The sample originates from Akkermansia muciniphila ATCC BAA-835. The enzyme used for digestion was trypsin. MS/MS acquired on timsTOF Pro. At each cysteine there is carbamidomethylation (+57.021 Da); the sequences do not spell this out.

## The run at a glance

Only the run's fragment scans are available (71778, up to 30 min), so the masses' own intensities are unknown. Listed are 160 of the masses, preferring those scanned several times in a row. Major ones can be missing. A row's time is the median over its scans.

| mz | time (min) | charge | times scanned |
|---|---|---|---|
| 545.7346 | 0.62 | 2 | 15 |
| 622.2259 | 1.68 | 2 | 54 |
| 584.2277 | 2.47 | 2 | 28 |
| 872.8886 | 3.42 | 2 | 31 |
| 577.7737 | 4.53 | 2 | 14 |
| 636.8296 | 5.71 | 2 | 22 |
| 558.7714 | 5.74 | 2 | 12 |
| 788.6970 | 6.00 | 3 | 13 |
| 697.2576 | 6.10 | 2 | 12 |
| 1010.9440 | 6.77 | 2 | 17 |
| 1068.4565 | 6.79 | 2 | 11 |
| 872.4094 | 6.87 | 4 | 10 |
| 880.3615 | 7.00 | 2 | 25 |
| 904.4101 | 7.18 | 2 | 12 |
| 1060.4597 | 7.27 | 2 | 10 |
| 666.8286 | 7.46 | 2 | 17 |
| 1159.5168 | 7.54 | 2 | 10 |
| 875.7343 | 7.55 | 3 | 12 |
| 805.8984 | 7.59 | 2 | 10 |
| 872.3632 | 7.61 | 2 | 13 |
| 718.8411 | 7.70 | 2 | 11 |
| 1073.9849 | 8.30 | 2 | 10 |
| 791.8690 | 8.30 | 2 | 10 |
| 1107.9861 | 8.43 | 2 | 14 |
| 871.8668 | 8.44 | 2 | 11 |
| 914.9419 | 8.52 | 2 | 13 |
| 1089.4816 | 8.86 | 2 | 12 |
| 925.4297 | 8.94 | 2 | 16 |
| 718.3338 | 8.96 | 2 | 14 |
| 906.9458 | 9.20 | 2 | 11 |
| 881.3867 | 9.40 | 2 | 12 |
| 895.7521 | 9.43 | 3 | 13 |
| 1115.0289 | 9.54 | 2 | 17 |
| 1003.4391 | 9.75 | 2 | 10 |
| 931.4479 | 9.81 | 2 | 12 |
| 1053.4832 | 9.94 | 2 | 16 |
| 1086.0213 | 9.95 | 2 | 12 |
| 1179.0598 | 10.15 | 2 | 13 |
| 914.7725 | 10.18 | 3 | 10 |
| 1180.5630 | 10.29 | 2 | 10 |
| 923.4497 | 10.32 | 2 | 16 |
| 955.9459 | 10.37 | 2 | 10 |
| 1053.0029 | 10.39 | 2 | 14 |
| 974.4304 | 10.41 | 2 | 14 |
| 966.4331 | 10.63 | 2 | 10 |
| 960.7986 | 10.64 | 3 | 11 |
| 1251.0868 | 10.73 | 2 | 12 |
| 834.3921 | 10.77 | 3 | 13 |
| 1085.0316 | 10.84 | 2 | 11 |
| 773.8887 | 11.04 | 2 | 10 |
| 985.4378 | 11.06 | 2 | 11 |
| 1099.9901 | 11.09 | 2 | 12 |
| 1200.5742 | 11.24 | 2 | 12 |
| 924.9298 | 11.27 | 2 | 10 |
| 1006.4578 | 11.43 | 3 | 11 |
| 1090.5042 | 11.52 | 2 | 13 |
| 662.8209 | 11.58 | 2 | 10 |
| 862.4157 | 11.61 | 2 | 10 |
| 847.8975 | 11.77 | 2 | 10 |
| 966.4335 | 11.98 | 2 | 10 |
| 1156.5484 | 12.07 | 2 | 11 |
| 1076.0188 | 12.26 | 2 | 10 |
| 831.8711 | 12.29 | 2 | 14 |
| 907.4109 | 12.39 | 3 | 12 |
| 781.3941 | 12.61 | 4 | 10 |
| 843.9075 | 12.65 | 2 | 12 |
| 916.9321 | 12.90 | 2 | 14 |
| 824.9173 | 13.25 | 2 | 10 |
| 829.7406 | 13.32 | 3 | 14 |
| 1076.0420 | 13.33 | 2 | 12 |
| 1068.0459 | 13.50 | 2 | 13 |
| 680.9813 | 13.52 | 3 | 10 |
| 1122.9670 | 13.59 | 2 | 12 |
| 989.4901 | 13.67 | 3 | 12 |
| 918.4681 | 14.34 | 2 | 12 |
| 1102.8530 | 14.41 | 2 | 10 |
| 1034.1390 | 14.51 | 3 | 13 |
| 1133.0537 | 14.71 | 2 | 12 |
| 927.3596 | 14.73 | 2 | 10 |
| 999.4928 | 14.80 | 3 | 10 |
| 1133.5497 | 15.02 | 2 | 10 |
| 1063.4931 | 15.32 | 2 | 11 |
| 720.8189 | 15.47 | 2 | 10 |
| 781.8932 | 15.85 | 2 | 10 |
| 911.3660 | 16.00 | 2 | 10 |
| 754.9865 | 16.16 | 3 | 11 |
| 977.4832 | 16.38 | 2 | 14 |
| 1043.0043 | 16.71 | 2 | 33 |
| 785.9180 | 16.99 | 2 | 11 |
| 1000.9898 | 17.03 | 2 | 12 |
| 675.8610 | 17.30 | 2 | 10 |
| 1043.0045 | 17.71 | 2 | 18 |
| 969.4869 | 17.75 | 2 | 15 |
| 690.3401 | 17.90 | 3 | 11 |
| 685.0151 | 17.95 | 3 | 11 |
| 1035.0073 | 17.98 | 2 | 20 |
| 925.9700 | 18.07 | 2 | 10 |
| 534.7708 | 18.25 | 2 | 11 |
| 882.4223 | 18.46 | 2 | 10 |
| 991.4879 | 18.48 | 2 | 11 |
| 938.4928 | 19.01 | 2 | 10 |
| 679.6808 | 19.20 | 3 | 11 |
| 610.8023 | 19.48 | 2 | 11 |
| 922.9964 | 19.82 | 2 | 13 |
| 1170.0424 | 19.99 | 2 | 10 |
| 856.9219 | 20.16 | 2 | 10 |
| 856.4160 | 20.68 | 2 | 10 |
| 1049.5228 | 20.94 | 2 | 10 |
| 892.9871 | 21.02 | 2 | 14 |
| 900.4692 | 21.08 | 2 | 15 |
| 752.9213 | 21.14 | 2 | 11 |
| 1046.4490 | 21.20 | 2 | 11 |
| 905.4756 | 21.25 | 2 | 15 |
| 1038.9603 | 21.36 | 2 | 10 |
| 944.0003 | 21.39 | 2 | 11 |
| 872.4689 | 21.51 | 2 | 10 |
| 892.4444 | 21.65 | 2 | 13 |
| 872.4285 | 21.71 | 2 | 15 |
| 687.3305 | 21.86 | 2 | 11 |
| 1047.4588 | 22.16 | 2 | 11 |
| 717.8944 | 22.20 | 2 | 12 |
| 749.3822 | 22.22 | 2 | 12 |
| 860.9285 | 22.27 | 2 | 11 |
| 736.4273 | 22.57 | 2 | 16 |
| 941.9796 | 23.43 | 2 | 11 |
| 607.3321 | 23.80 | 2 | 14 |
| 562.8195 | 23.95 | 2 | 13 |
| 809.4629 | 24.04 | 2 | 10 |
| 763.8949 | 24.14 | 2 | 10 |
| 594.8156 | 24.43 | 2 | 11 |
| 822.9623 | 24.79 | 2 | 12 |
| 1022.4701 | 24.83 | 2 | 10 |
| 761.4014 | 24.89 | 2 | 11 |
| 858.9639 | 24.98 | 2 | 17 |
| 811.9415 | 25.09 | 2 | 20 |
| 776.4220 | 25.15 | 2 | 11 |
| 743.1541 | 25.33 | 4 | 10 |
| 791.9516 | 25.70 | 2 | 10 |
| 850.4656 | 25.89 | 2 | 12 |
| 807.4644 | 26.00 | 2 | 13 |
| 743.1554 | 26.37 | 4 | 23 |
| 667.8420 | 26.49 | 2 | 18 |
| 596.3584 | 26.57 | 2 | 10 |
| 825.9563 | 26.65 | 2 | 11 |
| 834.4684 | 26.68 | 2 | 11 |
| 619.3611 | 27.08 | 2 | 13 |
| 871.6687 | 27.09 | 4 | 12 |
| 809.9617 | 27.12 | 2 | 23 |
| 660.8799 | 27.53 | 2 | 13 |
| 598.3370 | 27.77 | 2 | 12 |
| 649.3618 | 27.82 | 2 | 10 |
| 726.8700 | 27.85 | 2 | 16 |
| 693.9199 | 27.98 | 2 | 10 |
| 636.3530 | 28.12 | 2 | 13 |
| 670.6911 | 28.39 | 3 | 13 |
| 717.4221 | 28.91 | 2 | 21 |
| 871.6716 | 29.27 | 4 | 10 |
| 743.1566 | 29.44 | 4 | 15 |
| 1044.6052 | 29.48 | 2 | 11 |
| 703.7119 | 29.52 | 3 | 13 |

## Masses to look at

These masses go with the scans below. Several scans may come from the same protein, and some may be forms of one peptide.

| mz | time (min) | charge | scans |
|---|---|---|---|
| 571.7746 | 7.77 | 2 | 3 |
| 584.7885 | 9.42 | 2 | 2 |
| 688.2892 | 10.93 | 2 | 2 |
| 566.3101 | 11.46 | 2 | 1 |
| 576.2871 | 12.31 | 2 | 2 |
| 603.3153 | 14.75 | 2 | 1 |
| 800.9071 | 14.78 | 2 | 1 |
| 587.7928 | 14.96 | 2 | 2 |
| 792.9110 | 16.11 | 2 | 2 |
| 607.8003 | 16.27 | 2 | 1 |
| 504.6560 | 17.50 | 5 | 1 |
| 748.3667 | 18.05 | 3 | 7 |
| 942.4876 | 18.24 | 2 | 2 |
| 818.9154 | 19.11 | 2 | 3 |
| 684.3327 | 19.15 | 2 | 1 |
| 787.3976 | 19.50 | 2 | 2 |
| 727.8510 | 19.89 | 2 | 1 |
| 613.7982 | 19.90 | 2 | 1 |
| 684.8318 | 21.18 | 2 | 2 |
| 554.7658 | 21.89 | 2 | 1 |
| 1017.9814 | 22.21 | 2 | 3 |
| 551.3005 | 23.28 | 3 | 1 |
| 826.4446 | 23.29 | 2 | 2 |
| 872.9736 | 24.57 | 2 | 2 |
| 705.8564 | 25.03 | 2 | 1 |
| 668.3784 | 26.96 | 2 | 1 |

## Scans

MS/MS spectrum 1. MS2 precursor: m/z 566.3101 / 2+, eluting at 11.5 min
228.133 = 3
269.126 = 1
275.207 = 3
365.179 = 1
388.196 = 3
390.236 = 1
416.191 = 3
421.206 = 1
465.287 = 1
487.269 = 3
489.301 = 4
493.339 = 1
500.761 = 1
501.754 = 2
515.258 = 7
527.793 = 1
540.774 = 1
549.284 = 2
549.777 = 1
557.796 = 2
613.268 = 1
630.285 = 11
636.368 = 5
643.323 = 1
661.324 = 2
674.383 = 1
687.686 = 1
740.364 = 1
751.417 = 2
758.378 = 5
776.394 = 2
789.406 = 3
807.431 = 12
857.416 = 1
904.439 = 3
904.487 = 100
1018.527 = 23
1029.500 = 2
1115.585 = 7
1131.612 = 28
Fragment matches: 228.13: b(2), 269.13: int NPG, 275.21: y(2), 365.18: b(4)-NH3, 390.24: y(3), 416.19: int PGNF, 489.30: y(4), 500.76: y(9)-H2O(2+), 515.26: int PGNFV, 557.80: precursor-NH3(2+), 630.29: int PGNFVD, 636.37: y(5), 643.32: b(6), 807.43: y(7), 857.42: b(8), 904.49: y(8), 1018.53: y(9), 1131.61: precursor
Putative IDs: {"INPGNFVDKK": 0.99}

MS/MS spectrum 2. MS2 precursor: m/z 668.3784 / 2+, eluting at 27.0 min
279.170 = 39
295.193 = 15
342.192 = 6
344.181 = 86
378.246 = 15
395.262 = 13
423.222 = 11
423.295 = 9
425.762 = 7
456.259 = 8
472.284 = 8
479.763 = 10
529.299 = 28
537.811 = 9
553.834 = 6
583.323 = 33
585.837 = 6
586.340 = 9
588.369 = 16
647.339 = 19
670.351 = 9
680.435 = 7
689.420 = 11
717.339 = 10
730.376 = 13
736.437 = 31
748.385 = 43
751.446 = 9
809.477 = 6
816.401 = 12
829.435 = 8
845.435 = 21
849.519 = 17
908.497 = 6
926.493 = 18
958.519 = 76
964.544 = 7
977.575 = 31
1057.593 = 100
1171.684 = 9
Fragment matches: 279.17: y(2), 423.22: b(7)(2+), 423.30: int PLVL, 479.76: b(8)(2+), 529.30: b(9)(2+), 585.84: b(10)(2+), 588.37: y(5), 647.34: b(5), 689.42: y(6), 730.38: b(6)-H2O, 748.39: b(6), 845.44: b(7), 958.52: b(8), 1057.59: b(9)
Putative IDs: {"LKEEFTPLVLF": 0.99}

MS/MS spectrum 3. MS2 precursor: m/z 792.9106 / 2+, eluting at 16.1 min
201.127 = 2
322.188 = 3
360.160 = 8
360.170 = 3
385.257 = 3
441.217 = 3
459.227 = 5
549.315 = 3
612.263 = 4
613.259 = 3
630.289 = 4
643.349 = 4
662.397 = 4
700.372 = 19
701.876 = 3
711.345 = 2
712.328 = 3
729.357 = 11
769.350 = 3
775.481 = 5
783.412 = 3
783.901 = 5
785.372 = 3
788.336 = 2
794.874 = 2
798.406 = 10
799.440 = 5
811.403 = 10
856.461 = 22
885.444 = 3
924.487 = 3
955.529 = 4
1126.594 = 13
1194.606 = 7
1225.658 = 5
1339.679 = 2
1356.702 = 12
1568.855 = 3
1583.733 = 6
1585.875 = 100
Fragment matches: 360.16: b(3), 385.26: y(3), 441.22: b(4)-H2O, 459.23: b(4), 613.26: b(6)-NH3, 630.29: b(6), 643.35: y(6), 700.37: y(7), 711.35: b(7)-H2O, 712.33: b(7)-NH3, 729.36: b(7), 769.35: b(8)-NH3, 783.90: precursor-H2O(2+), 799.44: y(8), 856.46: y(9), 885.44: b(9), 955.53: y(10), 1126.59: y(12), 1225.66: y(13), 1339.68: y(14)-NH3, 1356.70: y(14)
Putative IDs: {"EVMVGNVGVGGSNPIR": 0.99}
Probable second peptide in the scan: IAHLNLLPQGQPER [z=2] - 322.19: b(3), 549.32: b(5), 662.40: b(6), 775.48: b(7), 811.40: y(7), 924.49: y(8)

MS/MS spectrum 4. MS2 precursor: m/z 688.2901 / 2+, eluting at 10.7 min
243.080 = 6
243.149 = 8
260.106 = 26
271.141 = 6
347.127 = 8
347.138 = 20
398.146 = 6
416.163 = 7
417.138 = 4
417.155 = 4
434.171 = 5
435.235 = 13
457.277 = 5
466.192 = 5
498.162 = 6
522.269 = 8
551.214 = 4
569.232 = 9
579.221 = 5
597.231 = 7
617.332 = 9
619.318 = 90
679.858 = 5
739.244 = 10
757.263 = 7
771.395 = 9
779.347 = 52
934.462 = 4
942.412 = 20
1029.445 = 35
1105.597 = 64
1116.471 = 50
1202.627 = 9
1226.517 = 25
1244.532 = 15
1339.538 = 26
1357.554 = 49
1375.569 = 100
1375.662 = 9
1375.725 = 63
Fragment matches: 243.08: b(2)-NH3, 260.11: b(2), 347.14: b(3), 416.16: b(4)-H2O, 417.14: b(4)-NH3, 434.17: b(4), 435.24: y(3), 466.19: int QSSY, 498.16: int SSYC, 522.27: y(4), 579.22: b(5)-H2O, 597.23: b(5), 619.32: y(5), 739.24: b(6)-H2O, 757.26: b(6), 779.35: y(6), 942.41: y(7), 1029.45: y(8), 1116.47: y(9), 1226.52: y(10)-H2O, 1244.53: y(10), 1375.57: precursor
Putative IDs: {"MQSSYCPSPYR": 0.99}

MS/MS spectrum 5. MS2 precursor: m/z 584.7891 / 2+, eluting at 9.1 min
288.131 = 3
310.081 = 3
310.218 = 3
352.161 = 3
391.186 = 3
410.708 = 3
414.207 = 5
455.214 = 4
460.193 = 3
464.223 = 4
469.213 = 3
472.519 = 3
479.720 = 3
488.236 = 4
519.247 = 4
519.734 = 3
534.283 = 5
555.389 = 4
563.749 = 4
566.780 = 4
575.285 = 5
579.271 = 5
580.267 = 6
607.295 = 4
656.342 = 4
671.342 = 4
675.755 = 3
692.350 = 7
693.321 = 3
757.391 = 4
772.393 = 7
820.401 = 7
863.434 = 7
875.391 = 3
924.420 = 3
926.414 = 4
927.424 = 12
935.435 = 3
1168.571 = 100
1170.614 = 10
Fragment matches: 391.19: y(3), 575.29: precursor-H2O(2+), 579.27: y(5), 692.35: y(6), 875.39: b(8)-NH3, 926.41: y(8), 927.42: y(8) M+1
Putative IDs: {"IQSM[Oxidation]LTSDTR with an M+1 precursor": 0.55}

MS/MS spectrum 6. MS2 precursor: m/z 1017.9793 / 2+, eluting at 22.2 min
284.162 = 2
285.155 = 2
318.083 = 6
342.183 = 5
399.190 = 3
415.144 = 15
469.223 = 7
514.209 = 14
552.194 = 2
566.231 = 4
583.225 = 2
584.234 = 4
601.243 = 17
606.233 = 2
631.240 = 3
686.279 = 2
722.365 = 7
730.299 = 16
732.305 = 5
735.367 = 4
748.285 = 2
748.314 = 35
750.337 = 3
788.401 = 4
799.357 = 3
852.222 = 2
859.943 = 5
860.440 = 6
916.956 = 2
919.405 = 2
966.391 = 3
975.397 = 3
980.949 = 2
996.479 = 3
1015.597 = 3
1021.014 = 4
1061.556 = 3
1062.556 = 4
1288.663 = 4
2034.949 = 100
Fragment matches: 415.14: b(4), 469.22: int EPEL, 514.21: b(5), 583.23: b(6)-H2O, 601.24: b(6), 722.37: y(6), 730.30: b(7)-H2O, 748.31: b(7), 916.96: y(16)(2+), 1061.56: y(9), 2034.95: precursor
Putative IDs: {"SDDPVSFPEPELSYDPLK": 0.90}

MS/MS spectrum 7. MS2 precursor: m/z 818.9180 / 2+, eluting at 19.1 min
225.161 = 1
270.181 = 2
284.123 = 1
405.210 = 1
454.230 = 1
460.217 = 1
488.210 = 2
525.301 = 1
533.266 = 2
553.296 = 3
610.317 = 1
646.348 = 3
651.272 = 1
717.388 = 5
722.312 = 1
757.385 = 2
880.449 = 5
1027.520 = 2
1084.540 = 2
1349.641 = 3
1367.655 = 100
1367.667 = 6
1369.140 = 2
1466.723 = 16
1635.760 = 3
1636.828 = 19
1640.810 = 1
Fragment matches: 270.18: b(3), 284.12: int PDA, 405.21: y(3), 488.21: int PDAGF, 525.30: a(6), 533.27: y(4), 553.30: b(6), 610.32: b(7), 646.35: y(5), 651.27: int PDAGFY, 717.39: y(6), 757.39: b(8), 880.45: y(7), 1027.52: y(8), 1084.54: y(9), 1349.64: y(12)-H2O, 1367.66: y(12), 1466.72: y(13), 1636.83: precursor
Putative IDs: {"VAVPDAGFYALQTER": 0.99}

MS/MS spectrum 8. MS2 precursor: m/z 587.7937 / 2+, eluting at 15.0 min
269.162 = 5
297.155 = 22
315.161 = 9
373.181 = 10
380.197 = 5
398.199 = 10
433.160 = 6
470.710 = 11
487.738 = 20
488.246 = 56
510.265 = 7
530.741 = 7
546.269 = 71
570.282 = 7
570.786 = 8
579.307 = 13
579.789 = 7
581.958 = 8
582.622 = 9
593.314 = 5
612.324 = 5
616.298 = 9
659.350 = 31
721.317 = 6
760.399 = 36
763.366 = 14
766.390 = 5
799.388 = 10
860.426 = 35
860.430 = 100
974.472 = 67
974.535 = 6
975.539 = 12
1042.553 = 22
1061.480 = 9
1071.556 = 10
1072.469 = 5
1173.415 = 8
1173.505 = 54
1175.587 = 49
Fragment matches: 297.16: b(3)-H2O, 315.16: b(3), 373.18: y(3)-H2O, 487.74: y(8)(2+), 488.25: y(4), 616.30: y(5), 763.37: y(6), 766.39: b(7)-H2O, 860.43: y(7), 974.47: y(8), 1061.48: y(9)
Putative IDs: {"LSNPFQPSER": 0.99}
Probable second peptide in the scan: NSLTTLPMGGGK [z=2] - 546.27: y(6), 659.35: y(7), 760.40: y(8), 974.54: y(10)

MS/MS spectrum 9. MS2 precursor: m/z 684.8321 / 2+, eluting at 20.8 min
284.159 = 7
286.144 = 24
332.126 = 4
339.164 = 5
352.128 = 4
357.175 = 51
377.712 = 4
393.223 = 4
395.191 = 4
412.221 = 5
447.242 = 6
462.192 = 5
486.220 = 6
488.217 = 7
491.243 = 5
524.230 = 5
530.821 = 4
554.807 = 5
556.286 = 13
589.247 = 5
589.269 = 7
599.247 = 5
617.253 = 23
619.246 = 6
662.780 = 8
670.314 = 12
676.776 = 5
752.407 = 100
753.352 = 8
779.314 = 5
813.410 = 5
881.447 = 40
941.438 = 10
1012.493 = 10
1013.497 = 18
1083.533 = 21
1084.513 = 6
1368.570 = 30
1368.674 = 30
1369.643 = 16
Fragment matches: 332.13: int AME, 339.16: b(4)-H2O, 357.18: b(4), 393.22: y(3), 488.22: b(5), 556.29: y(4), 599.25: b(6)-H2O, 617.25: b(6), 752.41: y(6), 881.45: y(7), 1012.49: y(8), 1083.53: y(9)
Putative IDs: {"N[Deamidated]GLAMEPVYAFR": 0.98}

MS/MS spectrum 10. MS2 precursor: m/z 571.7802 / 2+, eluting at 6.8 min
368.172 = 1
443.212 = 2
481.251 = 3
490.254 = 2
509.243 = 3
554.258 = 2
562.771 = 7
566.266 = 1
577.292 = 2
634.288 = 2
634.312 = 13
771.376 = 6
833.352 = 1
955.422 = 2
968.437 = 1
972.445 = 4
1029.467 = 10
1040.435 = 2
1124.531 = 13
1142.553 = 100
Fragment matches: 443.21: y(8)(2+), 481.25: a(5), 490.25: y(4), 509.24: b(5), 562.77: precursor-H2O(2+), 566.27: b(6), 577.29: y(5), 634.31: y(6), 771.38: y(7), 955.42: y(9)-NH3, 968.44: b(10), 972.45: y(9), 1029.47: y(10), 1142.55: precursor
Putative IDs: {"IGSNHGSLSDR": 0.99}

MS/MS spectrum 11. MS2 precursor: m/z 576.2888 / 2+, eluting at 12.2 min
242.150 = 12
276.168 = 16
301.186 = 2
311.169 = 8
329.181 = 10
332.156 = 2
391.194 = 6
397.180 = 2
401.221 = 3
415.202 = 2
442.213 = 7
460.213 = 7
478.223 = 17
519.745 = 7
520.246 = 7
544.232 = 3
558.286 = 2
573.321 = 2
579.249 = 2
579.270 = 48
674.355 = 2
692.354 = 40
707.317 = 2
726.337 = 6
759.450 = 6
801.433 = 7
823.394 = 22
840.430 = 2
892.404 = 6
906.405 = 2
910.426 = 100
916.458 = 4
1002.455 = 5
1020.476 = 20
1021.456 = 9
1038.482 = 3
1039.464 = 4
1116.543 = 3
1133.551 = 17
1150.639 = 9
Fragment matches: 242.15: b(2), 276.17: y(2), 301.19: a(3), 311.17: b(3)-H2O, 329.18: b(3), 391.19: y(3), 442.21: b(4)-H2O, 460.21: y(4)-H2O, 478.22: y(4), 519.75: y(9)(2+), 520.25: y(9)(2+) M+1, 579.27: y(5), 674.36: b(6), 692.35: y(6), 823.39: y(7), 910.43: y(8), 1020.48: y(9)-H2O, 1021.46: y(9)-NH3, 1038.48: y(9)
Putative IDs: {"IQSMLTSDTR": 0.99}

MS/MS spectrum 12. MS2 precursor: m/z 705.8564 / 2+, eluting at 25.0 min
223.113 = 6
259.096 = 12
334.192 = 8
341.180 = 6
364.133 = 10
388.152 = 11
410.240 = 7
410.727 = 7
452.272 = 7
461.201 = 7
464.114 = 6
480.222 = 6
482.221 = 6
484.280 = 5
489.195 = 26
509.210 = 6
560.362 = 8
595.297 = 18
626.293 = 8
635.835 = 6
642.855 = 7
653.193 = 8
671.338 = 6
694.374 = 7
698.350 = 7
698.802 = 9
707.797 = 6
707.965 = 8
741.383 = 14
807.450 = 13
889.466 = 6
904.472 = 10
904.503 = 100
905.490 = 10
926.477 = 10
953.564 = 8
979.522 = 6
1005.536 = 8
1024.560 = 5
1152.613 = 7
Fragment matches: 259.10: b(2), 388.15: b(3)-H2O, 482.22: y(3), 489.20: b(4)-H2O, 595.30: y(4), 694.37: y(5), 807.45: y(6), 904.50: y(7), 1005.54: y(8), 1152.61: y(9)
Putative IDs: {"EEFTPLVLFCR": 0.99}

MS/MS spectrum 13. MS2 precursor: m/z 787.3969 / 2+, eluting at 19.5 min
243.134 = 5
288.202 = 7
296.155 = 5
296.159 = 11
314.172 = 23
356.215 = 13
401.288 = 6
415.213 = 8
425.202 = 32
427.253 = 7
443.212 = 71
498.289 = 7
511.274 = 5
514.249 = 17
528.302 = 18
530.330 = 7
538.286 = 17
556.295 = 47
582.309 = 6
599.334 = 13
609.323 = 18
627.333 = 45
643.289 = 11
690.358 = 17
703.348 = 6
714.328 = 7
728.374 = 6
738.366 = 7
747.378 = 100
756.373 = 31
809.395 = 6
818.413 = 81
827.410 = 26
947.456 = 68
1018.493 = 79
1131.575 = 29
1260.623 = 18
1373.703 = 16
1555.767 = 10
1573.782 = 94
Fragment matches: 243.13: int LE, 288.20: y(2), 296.16: b(3)-H2O, 314.17: b(3), 356.22: int LEL, 401.29: y(3), 425.20: b(4)-H2O, 427.25: int ALEL, 443.21: b(4), 528.30: a(5), 530.33: y(4), 538.29: b(5)-H2O, 556.30: b(5), 599.33: a(6), 609.32: b(6)-H2O, 627.33: b(6), 690.36: y(5), 728.37: a(7), 738.37: b(7)-H2O, 747.38: y(6), 756.37: b(7), 809.40: b(8)-H2O, 818.41: y(7), 827.41: b(8), 947.46: y(8), 1018.49: y(9), 1131.58: y(10), 1260.62: y(11), 1373.70: y(12), 1573.78: precursor
Putative IDs: {"EALELAEAGCEIIR": 0.99}

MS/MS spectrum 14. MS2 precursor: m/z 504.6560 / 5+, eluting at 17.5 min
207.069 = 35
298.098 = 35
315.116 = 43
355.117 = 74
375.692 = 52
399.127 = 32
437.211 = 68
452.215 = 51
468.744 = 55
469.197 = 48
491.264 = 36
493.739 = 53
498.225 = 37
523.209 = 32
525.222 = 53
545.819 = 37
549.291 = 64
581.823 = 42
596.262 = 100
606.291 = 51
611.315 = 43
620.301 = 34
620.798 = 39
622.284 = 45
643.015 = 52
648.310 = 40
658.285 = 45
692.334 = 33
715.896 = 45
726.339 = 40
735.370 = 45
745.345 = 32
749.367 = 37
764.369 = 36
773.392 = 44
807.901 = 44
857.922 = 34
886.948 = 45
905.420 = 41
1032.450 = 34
Fragment matches: 452.22: y(9)(2+), 596.26: b(6), 620.30: y(6), 807.90: y(15)(2+)
Putative IDs: {"AAGCHVPLVADIHFKPDAAMEAAK": 0.60}

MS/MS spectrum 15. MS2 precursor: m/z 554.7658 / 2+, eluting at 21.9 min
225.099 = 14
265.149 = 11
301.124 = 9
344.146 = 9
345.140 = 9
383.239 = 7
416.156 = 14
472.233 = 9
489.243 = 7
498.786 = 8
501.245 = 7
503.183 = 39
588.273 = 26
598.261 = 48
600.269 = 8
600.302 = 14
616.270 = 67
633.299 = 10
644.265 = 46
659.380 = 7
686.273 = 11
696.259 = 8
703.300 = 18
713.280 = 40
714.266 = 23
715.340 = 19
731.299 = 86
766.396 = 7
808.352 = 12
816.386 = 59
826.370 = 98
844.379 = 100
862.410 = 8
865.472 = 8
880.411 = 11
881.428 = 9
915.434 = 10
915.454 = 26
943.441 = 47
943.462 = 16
Fragment matches: 225.10: int HS, 344.15: b(3), 416.16: int DYH, 472.23: b(8)(2+), 501.25: int YHSL, 616.27: a(5), 644.27: b(5), 703.30: a(6), 713.28: b(6)-H2O, 731.30: b(6), 816.39: a(7), 826.37: b(7)-H2O, 844.38: b(7), 862.41: y(7)-H2O, 880.41: y(7), 915.45: a(8), 943.46: b(8)
Putative IDs: {"DLDYHSLVF": 0.99}

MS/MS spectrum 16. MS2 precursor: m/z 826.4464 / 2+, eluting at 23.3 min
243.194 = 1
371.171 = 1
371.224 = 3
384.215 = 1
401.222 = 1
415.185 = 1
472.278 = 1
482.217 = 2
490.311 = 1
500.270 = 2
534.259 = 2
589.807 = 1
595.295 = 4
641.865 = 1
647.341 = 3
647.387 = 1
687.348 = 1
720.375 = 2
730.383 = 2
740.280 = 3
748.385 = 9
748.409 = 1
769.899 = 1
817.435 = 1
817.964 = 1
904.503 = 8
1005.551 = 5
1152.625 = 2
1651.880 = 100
Relative to scan 12, the neutral mass is about 241.18 Da heavier. Recurring here: that scan's y(3), y(4), y(7), y(8) and y(9). Shifted by that mass: that scan's b(2) to 500.27 (b(4) here).
Fragment matches: 371.22: b(3), 472.28: a(4), 482.22: y(3), 500.27: b(4), 595.30: y(4), 647.34: b(5), 730.38: b(6)-H2O, 748.39: b(6), 769.90: y(12)(2+), 817.44: precursor-H2O(2+), 904.50: y(7), 1005.55: y(8), 1152.63: y(9), 1651.88: precursor
Putative IDs: {"LKEEFTPLVLFCR": 0.99}

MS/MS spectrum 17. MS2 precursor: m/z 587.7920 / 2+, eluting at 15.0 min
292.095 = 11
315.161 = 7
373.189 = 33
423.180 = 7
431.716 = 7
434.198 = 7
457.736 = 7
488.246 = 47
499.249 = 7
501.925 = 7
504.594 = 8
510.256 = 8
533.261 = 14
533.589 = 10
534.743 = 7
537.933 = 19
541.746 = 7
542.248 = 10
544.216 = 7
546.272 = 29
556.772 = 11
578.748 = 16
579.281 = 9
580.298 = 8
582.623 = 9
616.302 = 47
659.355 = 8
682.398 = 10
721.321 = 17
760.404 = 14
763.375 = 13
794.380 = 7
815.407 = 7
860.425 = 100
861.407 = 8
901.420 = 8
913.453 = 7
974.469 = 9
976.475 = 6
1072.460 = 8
The same precursor as scan 8 and at about the same time. Recurring here: scan 8's y(4), y(5), y(6), y(7) and y(8).
Fragment matches: 373.19: int PFQ, 488.25: y(4), 579.28: precursor-NH3(2+), 616.30: y(5), 763.38: y(6), 860.43: y(7), 974.47: y(8)
Putative IDs: {"LSNPFQPSER": 0.99}

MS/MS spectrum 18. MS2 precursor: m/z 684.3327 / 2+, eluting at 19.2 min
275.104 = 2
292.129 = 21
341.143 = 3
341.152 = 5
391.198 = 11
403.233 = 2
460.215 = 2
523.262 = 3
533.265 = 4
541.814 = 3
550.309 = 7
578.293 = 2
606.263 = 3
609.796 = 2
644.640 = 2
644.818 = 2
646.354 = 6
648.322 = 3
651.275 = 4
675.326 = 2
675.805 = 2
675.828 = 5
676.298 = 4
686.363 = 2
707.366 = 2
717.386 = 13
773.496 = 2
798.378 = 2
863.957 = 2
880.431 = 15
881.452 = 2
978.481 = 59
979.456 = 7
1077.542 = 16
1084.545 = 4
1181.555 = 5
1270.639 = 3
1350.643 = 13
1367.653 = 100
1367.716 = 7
Compared with scan 7, the neutral mass is about 269.17 Da lighter. The peaks in common include that scan's y(4), y(5), y(6) and y(9). Shifted by that mass: scan 7's b(7) to 341.14 (b(4) here).
Fragment matches: 341.14: b(4), 533.27: y(4), 578.29: y(10)(2+), 646.35: y(5), 651.28: b(6), 675.33: precursor-H2O(2+), 675.83: precursor-NH3(2+), 717.39: y(6), 1084.55: y(9), 1367.65: precursor
Putative IDs: {"PDAGFYALQTER": 0.90}

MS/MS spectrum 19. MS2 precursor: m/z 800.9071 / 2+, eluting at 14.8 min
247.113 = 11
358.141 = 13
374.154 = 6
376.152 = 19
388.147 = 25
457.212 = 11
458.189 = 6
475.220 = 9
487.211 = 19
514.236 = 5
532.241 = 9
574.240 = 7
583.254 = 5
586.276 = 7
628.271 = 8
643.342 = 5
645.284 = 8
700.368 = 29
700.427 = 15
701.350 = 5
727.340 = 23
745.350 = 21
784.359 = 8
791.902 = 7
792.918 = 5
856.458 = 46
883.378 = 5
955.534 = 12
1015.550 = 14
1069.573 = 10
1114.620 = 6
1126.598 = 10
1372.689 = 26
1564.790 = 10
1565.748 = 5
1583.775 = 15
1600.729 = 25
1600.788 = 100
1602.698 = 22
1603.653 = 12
Compared with scan 3, this peptide measures about 15.99 Da heavier. The peaks in common include scan 3's y(6), y(7), y(9), y(10) and y(12). Moved by the same mass: that scan's b(3) to 376.15, b(4) to 475.22, b(7) to 745.35, y(14) to 1372.69.
Fragment matches: 358.14: b(3)-H2O, 376.15: b(3), 457.21: b(4)-H2O, 475.22: b(4), 514.24: b(5)-H2O, 532.24: b(5), 628.27: b(6)-H2O, 643.34: y(6), 700.37: y(7), 727.34: b(7)-H2O, 745.35: b(7), 784.36: b(8)-H2O, 791.90: precursor-H2O(2+), 856.46: y(9), 955.53: y(10), 1069.57: y(11), 1126.60: y(12), 1372.69: y(14)
Putative IDs: {"EVM[Oxidation]VGNVGVGGSNPIR": 0.99}

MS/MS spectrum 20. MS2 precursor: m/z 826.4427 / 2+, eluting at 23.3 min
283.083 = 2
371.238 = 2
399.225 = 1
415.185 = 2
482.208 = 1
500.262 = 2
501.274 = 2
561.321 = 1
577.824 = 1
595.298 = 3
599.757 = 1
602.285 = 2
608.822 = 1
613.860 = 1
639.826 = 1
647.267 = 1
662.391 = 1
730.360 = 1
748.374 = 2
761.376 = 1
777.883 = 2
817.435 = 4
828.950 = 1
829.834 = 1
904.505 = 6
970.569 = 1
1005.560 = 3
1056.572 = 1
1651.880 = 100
Same precursor as scan 16 and at about the same time. The peaks in common include scan 16's b(4), b(6), y(3), y(4), y(7) and y(8).
Fragment matches: 482.21: y(3), 500.26: b(4), 595.30: y(4), 730.36: b(6)-H2O, 748.37: b(6), 761.38: y(12)-NH3(2+), 817.44: precursor-H2O(2+), 904.51: y(7), 1005.56: y(8), 1651.88: precursor
Putative IDs: {"LKEEFTPLVLFCR": 0.90}

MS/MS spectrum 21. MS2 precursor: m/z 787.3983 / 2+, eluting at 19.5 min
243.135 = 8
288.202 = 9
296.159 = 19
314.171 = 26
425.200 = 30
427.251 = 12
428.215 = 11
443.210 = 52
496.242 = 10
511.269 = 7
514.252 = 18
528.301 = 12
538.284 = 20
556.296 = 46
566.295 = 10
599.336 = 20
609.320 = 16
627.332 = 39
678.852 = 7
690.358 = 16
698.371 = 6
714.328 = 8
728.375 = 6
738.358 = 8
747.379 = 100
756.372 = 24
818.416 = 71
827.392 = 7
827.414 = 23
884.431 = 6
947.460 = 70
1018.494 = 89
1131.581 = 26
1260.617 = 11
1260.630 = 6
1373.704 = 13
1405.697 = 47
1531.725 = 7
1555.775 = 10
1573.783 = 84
The same precursor as scan 13 and at about the same time. The peaks in common include that scan's y(5), y(6), y(7), y(8), y(9), y(10), y(11) and y(12).
Fragment matches: 243.14: int LE, 288.20: y(2), 296.16: b(3)-H2O, 314.17: b(3), 425.20: b(4)-H2O, 427.25: int ALEL, 443.21: b(4), 528.30: a(5), 538.28: b(5)-H2O, 556.30: b(5), 566.30: y(10)(2+), 599.34: a(6), 609.32: b(6)-H2O, 627.33: b(6), 690.36: y(5), 728.38: a(7), 738.36: b(7)-H2O, 747.38: y(6), 756.37: b(7), 818.42: y(7), 827.41: b(8), 884.43: b(9), 947.46: y(8), 1018.49: y(9), 1131.58: y(10), 1260.63: y(11), 1373.70: y(12), 1573.78: precursor
Putative IDs: {"EALELAEAGCEIIR": 0.99}

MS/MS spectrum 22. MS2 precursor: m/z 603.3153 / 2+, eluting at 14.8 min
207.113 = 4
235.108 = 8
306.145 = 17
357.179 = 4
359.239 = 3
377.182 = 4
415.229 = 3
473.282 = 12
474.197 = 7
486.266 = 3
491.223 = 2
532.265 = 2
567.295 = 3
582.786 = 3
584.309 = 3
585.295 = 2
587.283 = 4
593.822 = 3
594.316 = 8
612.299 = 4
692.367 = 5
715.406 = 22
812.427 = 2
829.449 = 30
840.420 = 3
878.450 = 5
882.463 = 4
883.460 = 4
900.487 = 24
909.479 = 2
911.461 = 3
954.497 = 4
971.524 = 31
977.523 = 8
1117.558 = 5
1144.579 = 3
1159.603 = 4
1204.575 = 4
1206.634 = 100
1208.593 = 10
Fragment matches: 207.11: a(2), 235.11: b(2), 306.15: b(3), 359.24: y(3), 377.18: b(4), 415.23: y(7)(2+), 473.28: y(4), 474.20: b(5)-NH3, 486.27: y(9)(2+), 491.22: b(5), 584.31: y(5)-H2O, 585.30: y(5)-NH3, 587.28: b(6)-NH3, 594.32: precursor-H2O(2+), 715.41: y(6), 812.43: y(7)-NH3, 829.45: y(7), 883.46: y(8)-NH3, 900.49: y(8), 954.50: y(9)-NH3, 971.52: y(9), 1117.56: y(10)-NH3
Putative IDs: {"AYAANLENIAR": 0.99}

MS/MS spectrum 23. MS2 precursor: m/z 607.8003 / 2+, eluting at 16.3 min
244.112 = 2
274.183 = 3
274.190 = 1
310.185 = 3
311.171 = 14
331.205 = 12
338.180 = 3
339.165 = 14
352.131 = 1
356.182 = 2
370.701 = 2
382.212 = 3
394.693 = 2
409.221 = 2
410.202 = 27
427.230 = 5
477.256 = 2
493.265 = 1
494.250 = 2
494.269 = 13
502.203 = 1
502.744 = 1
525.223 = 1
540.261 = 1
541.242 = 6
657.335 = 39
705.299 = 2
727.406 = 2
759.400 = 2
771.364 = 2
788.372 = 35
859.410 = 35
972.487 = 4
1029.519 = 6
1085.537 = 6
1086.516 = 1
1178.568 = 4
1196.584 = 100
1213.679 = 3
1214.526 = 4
Fragment matches: 274.19: y(2), 331.21: y(3), 338.18: b(4)-H2O, 339.17: b(4)-NH3, 394.69: y(6)(2+), 409.22: b(5)-H2O, 410.20: b(5)-NH3, 427.23: b(5), 494.27: y(4), 540.26: b(6)-H2O, 541.24: b(6)-NH3, 657.34: y(5), 771.36: y(6)-NH3, 788.37: y(6), 859.41: y(7), 972.49: y(8), 1029.52: y(9)
Putative IDs: {"QGGLAMYYGVR": 0.99}

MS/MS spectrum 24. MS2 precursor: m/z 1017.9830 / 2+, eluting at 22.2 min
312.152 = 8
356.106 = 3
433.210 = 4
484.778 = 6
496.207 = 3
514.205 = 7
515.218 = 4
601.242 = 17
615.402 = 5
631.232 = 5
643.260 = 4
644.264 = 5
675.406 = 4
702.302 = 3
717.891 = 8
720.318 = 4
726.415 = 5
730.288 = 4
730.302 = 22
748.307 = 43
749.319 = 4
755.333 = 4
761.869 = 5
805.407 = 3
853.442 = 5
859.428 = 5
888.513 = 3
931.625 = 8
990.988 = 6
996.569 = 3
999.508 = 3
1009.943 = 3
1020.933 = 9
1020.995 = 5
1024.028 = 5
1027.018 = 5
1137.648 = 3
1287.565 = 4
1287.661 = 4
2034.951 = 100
Same precursor as scan 6 and at about the same time. Recurring here: that scan's b(5), b(6) and b(7).
Fragment matches: 312.15: int DPV, 496.21: b(5)-H2O, 514.21: b(5), 601.24: b(6), 730.30: b(7)-H2O, 748.31: b(7), 859.43: y(15)(2+)
Putative IDs: {"SDDPVSFPEPELSYDPLK": 0.60}

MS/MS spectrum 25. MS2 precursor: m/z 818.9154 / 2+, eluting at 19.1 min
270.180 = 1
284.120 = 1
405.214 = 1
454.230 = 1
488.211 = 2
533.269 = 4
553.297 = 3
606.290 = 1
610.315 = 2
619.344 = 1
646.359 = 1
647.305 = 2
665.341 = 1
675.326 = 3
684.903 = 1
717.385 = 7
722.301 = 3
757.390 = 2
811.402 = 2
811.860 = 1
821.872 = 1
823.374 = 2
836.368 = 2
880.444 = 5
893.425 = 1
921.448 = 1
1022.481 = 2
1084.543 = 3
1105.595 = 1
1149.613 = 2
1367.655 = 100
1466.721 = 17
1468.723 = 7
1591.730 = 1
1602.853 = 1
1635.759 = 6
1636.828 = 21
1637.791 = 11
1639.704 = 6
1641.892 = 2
The same precursor as scan 7 and at about the same time. The peaks in common include scan 7's y(3), y(4), y(5), y(6), y(7), y(9), y(12) and y(13).
Fragment matches: 270.18: b(3), 405.21: y(3), 488.21: int PDAGF, 533.27: y(4), 553.30: b(6), 610.32: b(7), 646.36: y(5), 675.33: y(12)-H2O(2+), 717.39: y(6), 757.39: b(8), 880.44: y(7), 1084.54: y(9), 1367.66: y(12), 1466.72: y(13), 1636.83: precursor
Putative IDs: {"VAVPDAGFYALQTER": 0.99}

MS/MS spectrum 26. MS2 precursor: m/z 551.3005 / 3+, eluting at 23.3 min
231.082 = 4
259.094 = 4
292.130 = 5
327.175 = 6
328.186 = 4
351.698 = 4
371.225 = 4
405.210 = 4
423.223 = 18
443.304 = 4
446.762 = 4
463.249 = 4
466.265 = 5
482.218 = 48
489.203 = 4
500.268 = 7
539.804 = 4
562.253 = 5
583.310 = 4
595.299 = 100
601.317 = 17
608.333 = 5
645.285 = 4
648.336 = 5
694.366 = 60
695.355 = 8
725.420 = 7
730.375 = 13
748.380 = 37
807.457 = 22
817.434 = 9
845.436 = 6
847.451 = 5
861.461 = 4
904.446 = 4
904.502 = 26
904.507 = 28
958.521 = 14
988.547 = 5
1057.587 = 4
Same neutral mass as scan 16, at another charge and at about the same time. Shared peaks include that scan's b(3), b(4), b(6), y(3), y(4) and y(7).
Fragment matches: 371.23: b(3), 423.22: b(7)(2+), 482.22: y(3), 500.27: b(4), 595.30: y(4), 694.37: y(5), 730.38: b(6)-H2O, 748.38: b(6), 807.46: y(6), 845.44: b(7), 904.51: y(7), 958.52: b(8), 1057.59: b(9)
Putative IDs: {"LKEEFTPLVLFCR": 0.90, "LKEETFPLVLFCR": 0.05}
The order of two neighbouring residues is in doubt.

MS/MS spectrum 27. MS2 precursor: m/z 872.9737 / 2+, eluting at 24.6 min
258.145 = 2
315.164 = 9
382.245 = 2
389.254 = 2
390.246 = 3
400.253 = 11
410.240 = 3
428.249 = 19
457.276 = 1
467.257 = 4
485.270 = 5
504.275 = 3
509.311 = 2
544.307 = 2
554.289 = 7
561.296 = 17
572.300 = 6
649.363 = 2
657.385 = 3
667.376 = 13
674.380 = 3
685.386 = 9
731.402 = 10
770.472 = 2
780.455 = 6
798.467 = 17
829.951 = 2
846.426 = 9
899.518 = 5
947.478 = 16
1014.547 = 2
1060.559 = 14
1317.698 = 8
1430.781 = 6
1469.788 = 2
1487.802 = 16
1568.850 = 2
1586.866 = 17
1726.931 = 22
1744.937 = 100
Fragment matches: 258.15: b(3), 315.16: b(4), 389.25: y(3), 400.25: a(5), 410.24: b(5)-H2O, 428.25: b(5), 457.28: a(6), 467.26: b(6)-H2O, 485.27: b(6), 504.28: y(4), 544.31: a(7), 554.29: b(7)-H2O, 561.30: y(5), 572.30: b(7), 667.38: b(8)-H2O, 674.38: y(6), 685.39: b(8), 731.40: y(7), 770.47: a(9), 780.46: b(9)-H2O, 798.47: b(9), 846.43: y(8), 899.52: b(10), 947.48: y(9), 1014.55: b(11), 1060.56: y(10), 1317.70: y(13), 1430.78: y(14), 1469.79: y(15)-H2O, 1487.80: y(15), 1568.85: y(16)-H2O, 1586.87: y(16), 1744.94: precursor
Putative IDs: {"SAVGIGSLLTDGIGDTLR": 0.99}

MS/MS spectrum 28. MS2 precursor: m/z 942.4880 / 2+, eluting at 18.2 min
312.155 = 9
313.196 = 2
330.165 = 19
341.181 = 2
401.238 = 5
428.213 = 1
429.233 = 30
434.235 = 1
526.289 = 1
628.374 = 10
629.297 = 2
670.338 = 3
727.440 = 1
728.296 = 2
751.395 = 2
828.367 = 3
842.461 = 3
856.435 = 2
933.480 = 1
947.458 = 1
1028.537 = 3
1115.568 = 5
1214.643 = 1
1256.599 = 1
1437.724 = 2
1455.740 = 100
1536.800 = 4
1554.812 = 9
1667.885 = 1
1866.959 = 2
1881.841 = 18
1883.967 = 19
Fragment matches: 312.16: b(3)-H2O, 330.17: b(3), 341.18: int VPGS, 401.24: a(4), 428.21: int PGSVS, 429.23: b(4), 526.29: b(5), 628.37: y(6), 670.34: b(7), 727.44: y(7), 751.40: b(8)-H2O, 842.46: y(8), 856.44: b(9), 933.48: precursor-H2O(2+), 1028.54: y(10), 1115.57: y(11), 1214.64: y(12), 1256.60: b(13), 1437.72: y(15)-H2O, 1455.74: y(15), 1536.80: y(16)-H2O, 1554.81: y(16), 1667.89: y(17), 1883.97: precursor
Putative IDs: {"DTLVPGSVSGEDVPLTAAR": 0.99}

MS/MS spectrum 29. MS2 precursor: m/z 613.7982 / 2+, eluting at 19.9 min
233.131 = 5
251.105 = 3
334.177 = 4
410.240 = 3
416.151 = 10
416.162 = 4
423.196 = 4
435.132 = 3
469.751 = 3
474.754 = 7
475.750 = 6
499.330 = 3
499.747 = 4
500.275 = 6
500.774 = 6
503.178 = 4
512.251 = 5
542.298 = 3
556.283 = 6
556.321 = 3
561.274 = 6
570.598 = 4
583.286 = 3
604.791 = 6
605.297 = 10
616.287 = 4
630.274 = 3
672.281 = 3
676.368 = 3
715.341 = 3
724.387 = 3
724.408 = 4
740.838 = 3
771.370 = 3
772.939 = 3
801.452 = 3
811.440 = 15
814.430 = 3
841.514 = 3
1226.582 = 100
Fragment matches: 251.11: a(2), 334.18: int VFS, 416.15: b(3), 474.75: y(8)(2+), 512.25: y(4), 556.28: y(9)(2+), 604.79: precursor-H2O(2+), 715.34: b(6), 724.41: y(6), 811.44: y(7), 1226.58: precursor
Putative IDs: {"DYHSLVFSMK": 0.99}

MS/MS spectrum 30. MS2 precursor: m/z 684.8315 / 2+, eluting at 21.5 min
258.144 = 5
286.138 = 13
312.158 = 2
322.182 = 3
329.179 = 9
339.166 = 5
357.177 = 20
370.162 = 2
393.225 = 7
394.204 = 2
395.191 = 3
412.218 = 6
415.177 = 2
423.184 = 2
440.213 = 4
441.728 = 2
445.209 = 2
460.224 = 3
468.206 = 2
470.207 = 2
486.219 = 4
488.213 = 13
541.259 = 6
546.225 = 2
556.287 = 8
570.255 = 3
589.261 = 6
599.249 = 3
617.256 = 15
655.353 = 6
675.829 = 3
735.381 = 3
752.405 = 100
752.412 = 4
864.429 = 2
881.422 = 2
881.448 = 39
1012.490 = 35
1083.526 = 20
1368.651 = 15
Same precursor as scan 9. Shared peaks include scan 9's b(5), b(6), y(3), y(4), y(6), y(7), y(8) and y(9).
Fragment matches: 258.14: a(3), 286.14: b(3), 322.18: y(2), 329.18: a(4), 339.17: b(4)-H2O, 357.18: b(4), 393.23: y(3), 445.21: int LAME, 460.22: a(5), 470.21: b(5)-H2O, 488.21: b(5), 556.29: y(4), 589.26: a(6), 599.25: b(6)-H2O, 617.26: b(6), 655.35: y(5), 675.83: precursor-H2O(2+), 735.38: y(6)-NH3, 752.41: y(6), 864.43: y(7)-NH3, 881.45: y(7), 1012.49: y(8), 1083.53: y(9), 1368.65: precursor
Putative IDs: {"N[Deamidated]GLAMEPVYAFR": 0.98}

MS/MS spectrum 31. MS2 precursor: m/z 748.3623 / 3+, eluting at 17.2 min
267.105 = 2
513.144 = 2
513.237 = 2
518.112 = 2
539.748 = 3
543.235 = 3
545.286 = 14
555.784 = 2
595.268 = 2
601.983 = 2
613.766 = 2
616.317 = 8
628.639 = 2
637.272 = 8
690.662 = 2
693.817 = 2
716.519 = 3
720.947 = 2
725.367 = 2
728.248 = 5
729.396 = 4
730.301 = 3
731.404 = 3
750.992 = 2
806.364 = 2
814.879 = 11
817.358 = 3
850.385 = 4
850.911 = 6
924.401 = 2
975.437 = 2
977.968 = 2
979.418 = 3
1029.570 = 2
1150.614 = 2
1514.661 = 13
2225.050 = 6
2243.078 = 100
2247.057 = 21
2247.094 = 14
Fragment matches: 543.24: b(9)(2+), 545.29: y(4), 616.32: y(5), 637.27: b(11)(2+), 693.82: b(12)(2+), 729.40: y(6), 1514.66: b(13)
Putative IDs: {"NHNPEHIENMGLQLAPLCR": 0.90}

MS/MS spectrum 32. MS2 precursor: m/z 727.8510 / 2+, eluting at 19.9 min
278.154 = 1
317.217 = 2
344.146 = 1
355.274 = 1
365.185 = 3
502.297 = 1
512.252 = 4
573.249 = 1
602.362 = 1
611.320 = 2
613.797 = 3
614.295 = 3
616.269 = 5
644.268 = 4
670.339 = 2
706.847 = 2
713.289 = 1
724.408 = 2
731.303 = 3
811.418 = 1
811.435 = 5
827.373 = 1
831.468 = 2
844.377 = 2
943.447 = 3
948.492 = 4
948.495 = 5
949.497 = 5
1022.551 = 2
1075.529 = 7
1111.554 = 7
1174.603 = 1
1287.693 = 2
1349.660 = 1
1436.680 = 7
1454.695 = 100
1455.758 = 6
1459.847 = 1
Compared with scan 29, the neutral mass is about 228.11 Da heavier. The peaks in common include scan 29's y(4), y(6) and y(7). Shifted by that mass, divided by the ion's charge: that scan's b(3) to 644.27 (b(5) here), b(6) to 943.45 (b(8) here), y(9)(2+) to 670.34 (y(11)(2+) here).
Fragment matches: 278.15: y(2), 344.15: b(3), 365.19: y(3), 512.25: y(4), 611.32: y(5), 613.80: y(10)(2+), 614.30: y(10)(2+) M+1, 616.27: a(5), 644.27: b(5), 670.34: y(11)(2+), 713.29: b(6)-H2O, 724.41: y(6), 731.30: b(6), 811.44: y(7), 844.38: b(7), 943.45: b(8), 948.50: y(8), 949.50: y(8) M+1, 1111.55: y(9), 1454.70: precursor
Putative IDs: {"DLDYHSLVFSMK": 0.99}

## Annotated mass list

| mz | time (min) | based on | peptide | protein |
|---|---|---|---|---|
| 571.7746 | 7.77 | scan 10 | IGSNHGSLSDR | ispG |
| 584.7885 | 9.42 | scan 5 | IQSM[Oxidation]LTSDTR with an M+1 precursor (uncertain) | ispG, if the peptide is right |
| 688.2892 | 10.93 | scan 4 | MQSSYCPSPYR | ispG |
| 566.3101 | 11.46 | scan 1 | INPGNFVDKK | ispG |
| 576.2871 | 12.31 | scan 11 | IQSMLTSDTR | ispG |
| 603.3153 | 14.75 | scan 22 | AYAANLENIAR | ispG |
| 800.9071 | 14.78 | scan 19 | EVM[Oxidation]VGNVGVGGSNPIR | ispG |
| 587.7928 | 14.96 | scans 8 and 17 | LSNPFQPSER | ispG |
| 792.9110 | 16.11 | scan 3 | EVMVGNVGVGGSNPIR | ispG |
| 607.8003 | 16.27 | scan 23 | QGGLAMYYGVR | ispG |
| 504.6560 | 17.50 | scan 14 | AAGCHVPLVADIHFKPDAAMEAAK (uncertain) | ispG, if the peptide is right |
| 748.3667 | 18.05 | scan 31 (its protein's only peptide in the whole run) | NHNPEHIENMGLQLAPLCR | thiE (rests on one peptide) |
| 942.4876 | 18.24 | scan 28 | DTLVPGSVSGEDVPLTAAR | ispG |
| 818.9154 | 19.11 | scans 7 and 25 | VAVPDAGFYALQTER | ispG |
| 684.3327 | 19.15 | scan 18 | PDAGFYALQTER | ispG |
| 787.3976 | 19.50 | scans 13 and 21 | EALELAEAGCEIIR | ispG |
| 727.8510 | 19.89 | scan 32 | DLDYHSLVFSMK | ispG |
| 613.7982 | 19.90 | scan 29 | DYHSLVFSMK | ispG |
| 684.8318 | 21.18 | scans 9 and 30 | N[Deamidated]GLAMEPVYAFR | ispG |
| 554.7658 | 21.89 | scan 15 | DLDYHSLVF | ispG |
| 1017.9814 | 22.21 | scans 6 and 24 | SDDPVSFPEPELSYDPLK | ispG |
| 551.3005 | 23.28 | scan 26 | LKEEFTPLVLFCR | ispG |
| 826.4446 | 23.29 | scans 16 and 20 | LKEEFTPLVLFCR | ispG |
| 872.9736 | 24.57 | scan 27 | SAVGIGSLLTDGIGDTLR | ispG |
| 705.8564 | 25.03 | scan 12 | EEFTPLVLFCR | ispG |
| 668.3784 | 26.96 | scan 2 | LKEEFTPLVLF | ispG |

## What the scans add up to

- Scans 1, 2, 3, 4, 6, 7, 8, 9, 10, 11, 12, 13, 15, 16, 17, 18, 19, 20, 21, 22, 23, 25, 26, 27, 28, 29, 30 and 32: 21 peptides of 4-hydroxy-3-methylbut-2-en-1-yl diphosphate synthase (flavodoxin) (ispG, B2UKT9). These scans cover residues 1-11, 19-44, 52-65, 72-82, 116-125, 144-156, 164-174, 199-210, 256-273, 290-317, 322-332, 341-355, 399-410 and 426-444 of its 585 residues. Scans 5, 14 and 24 may belong here too.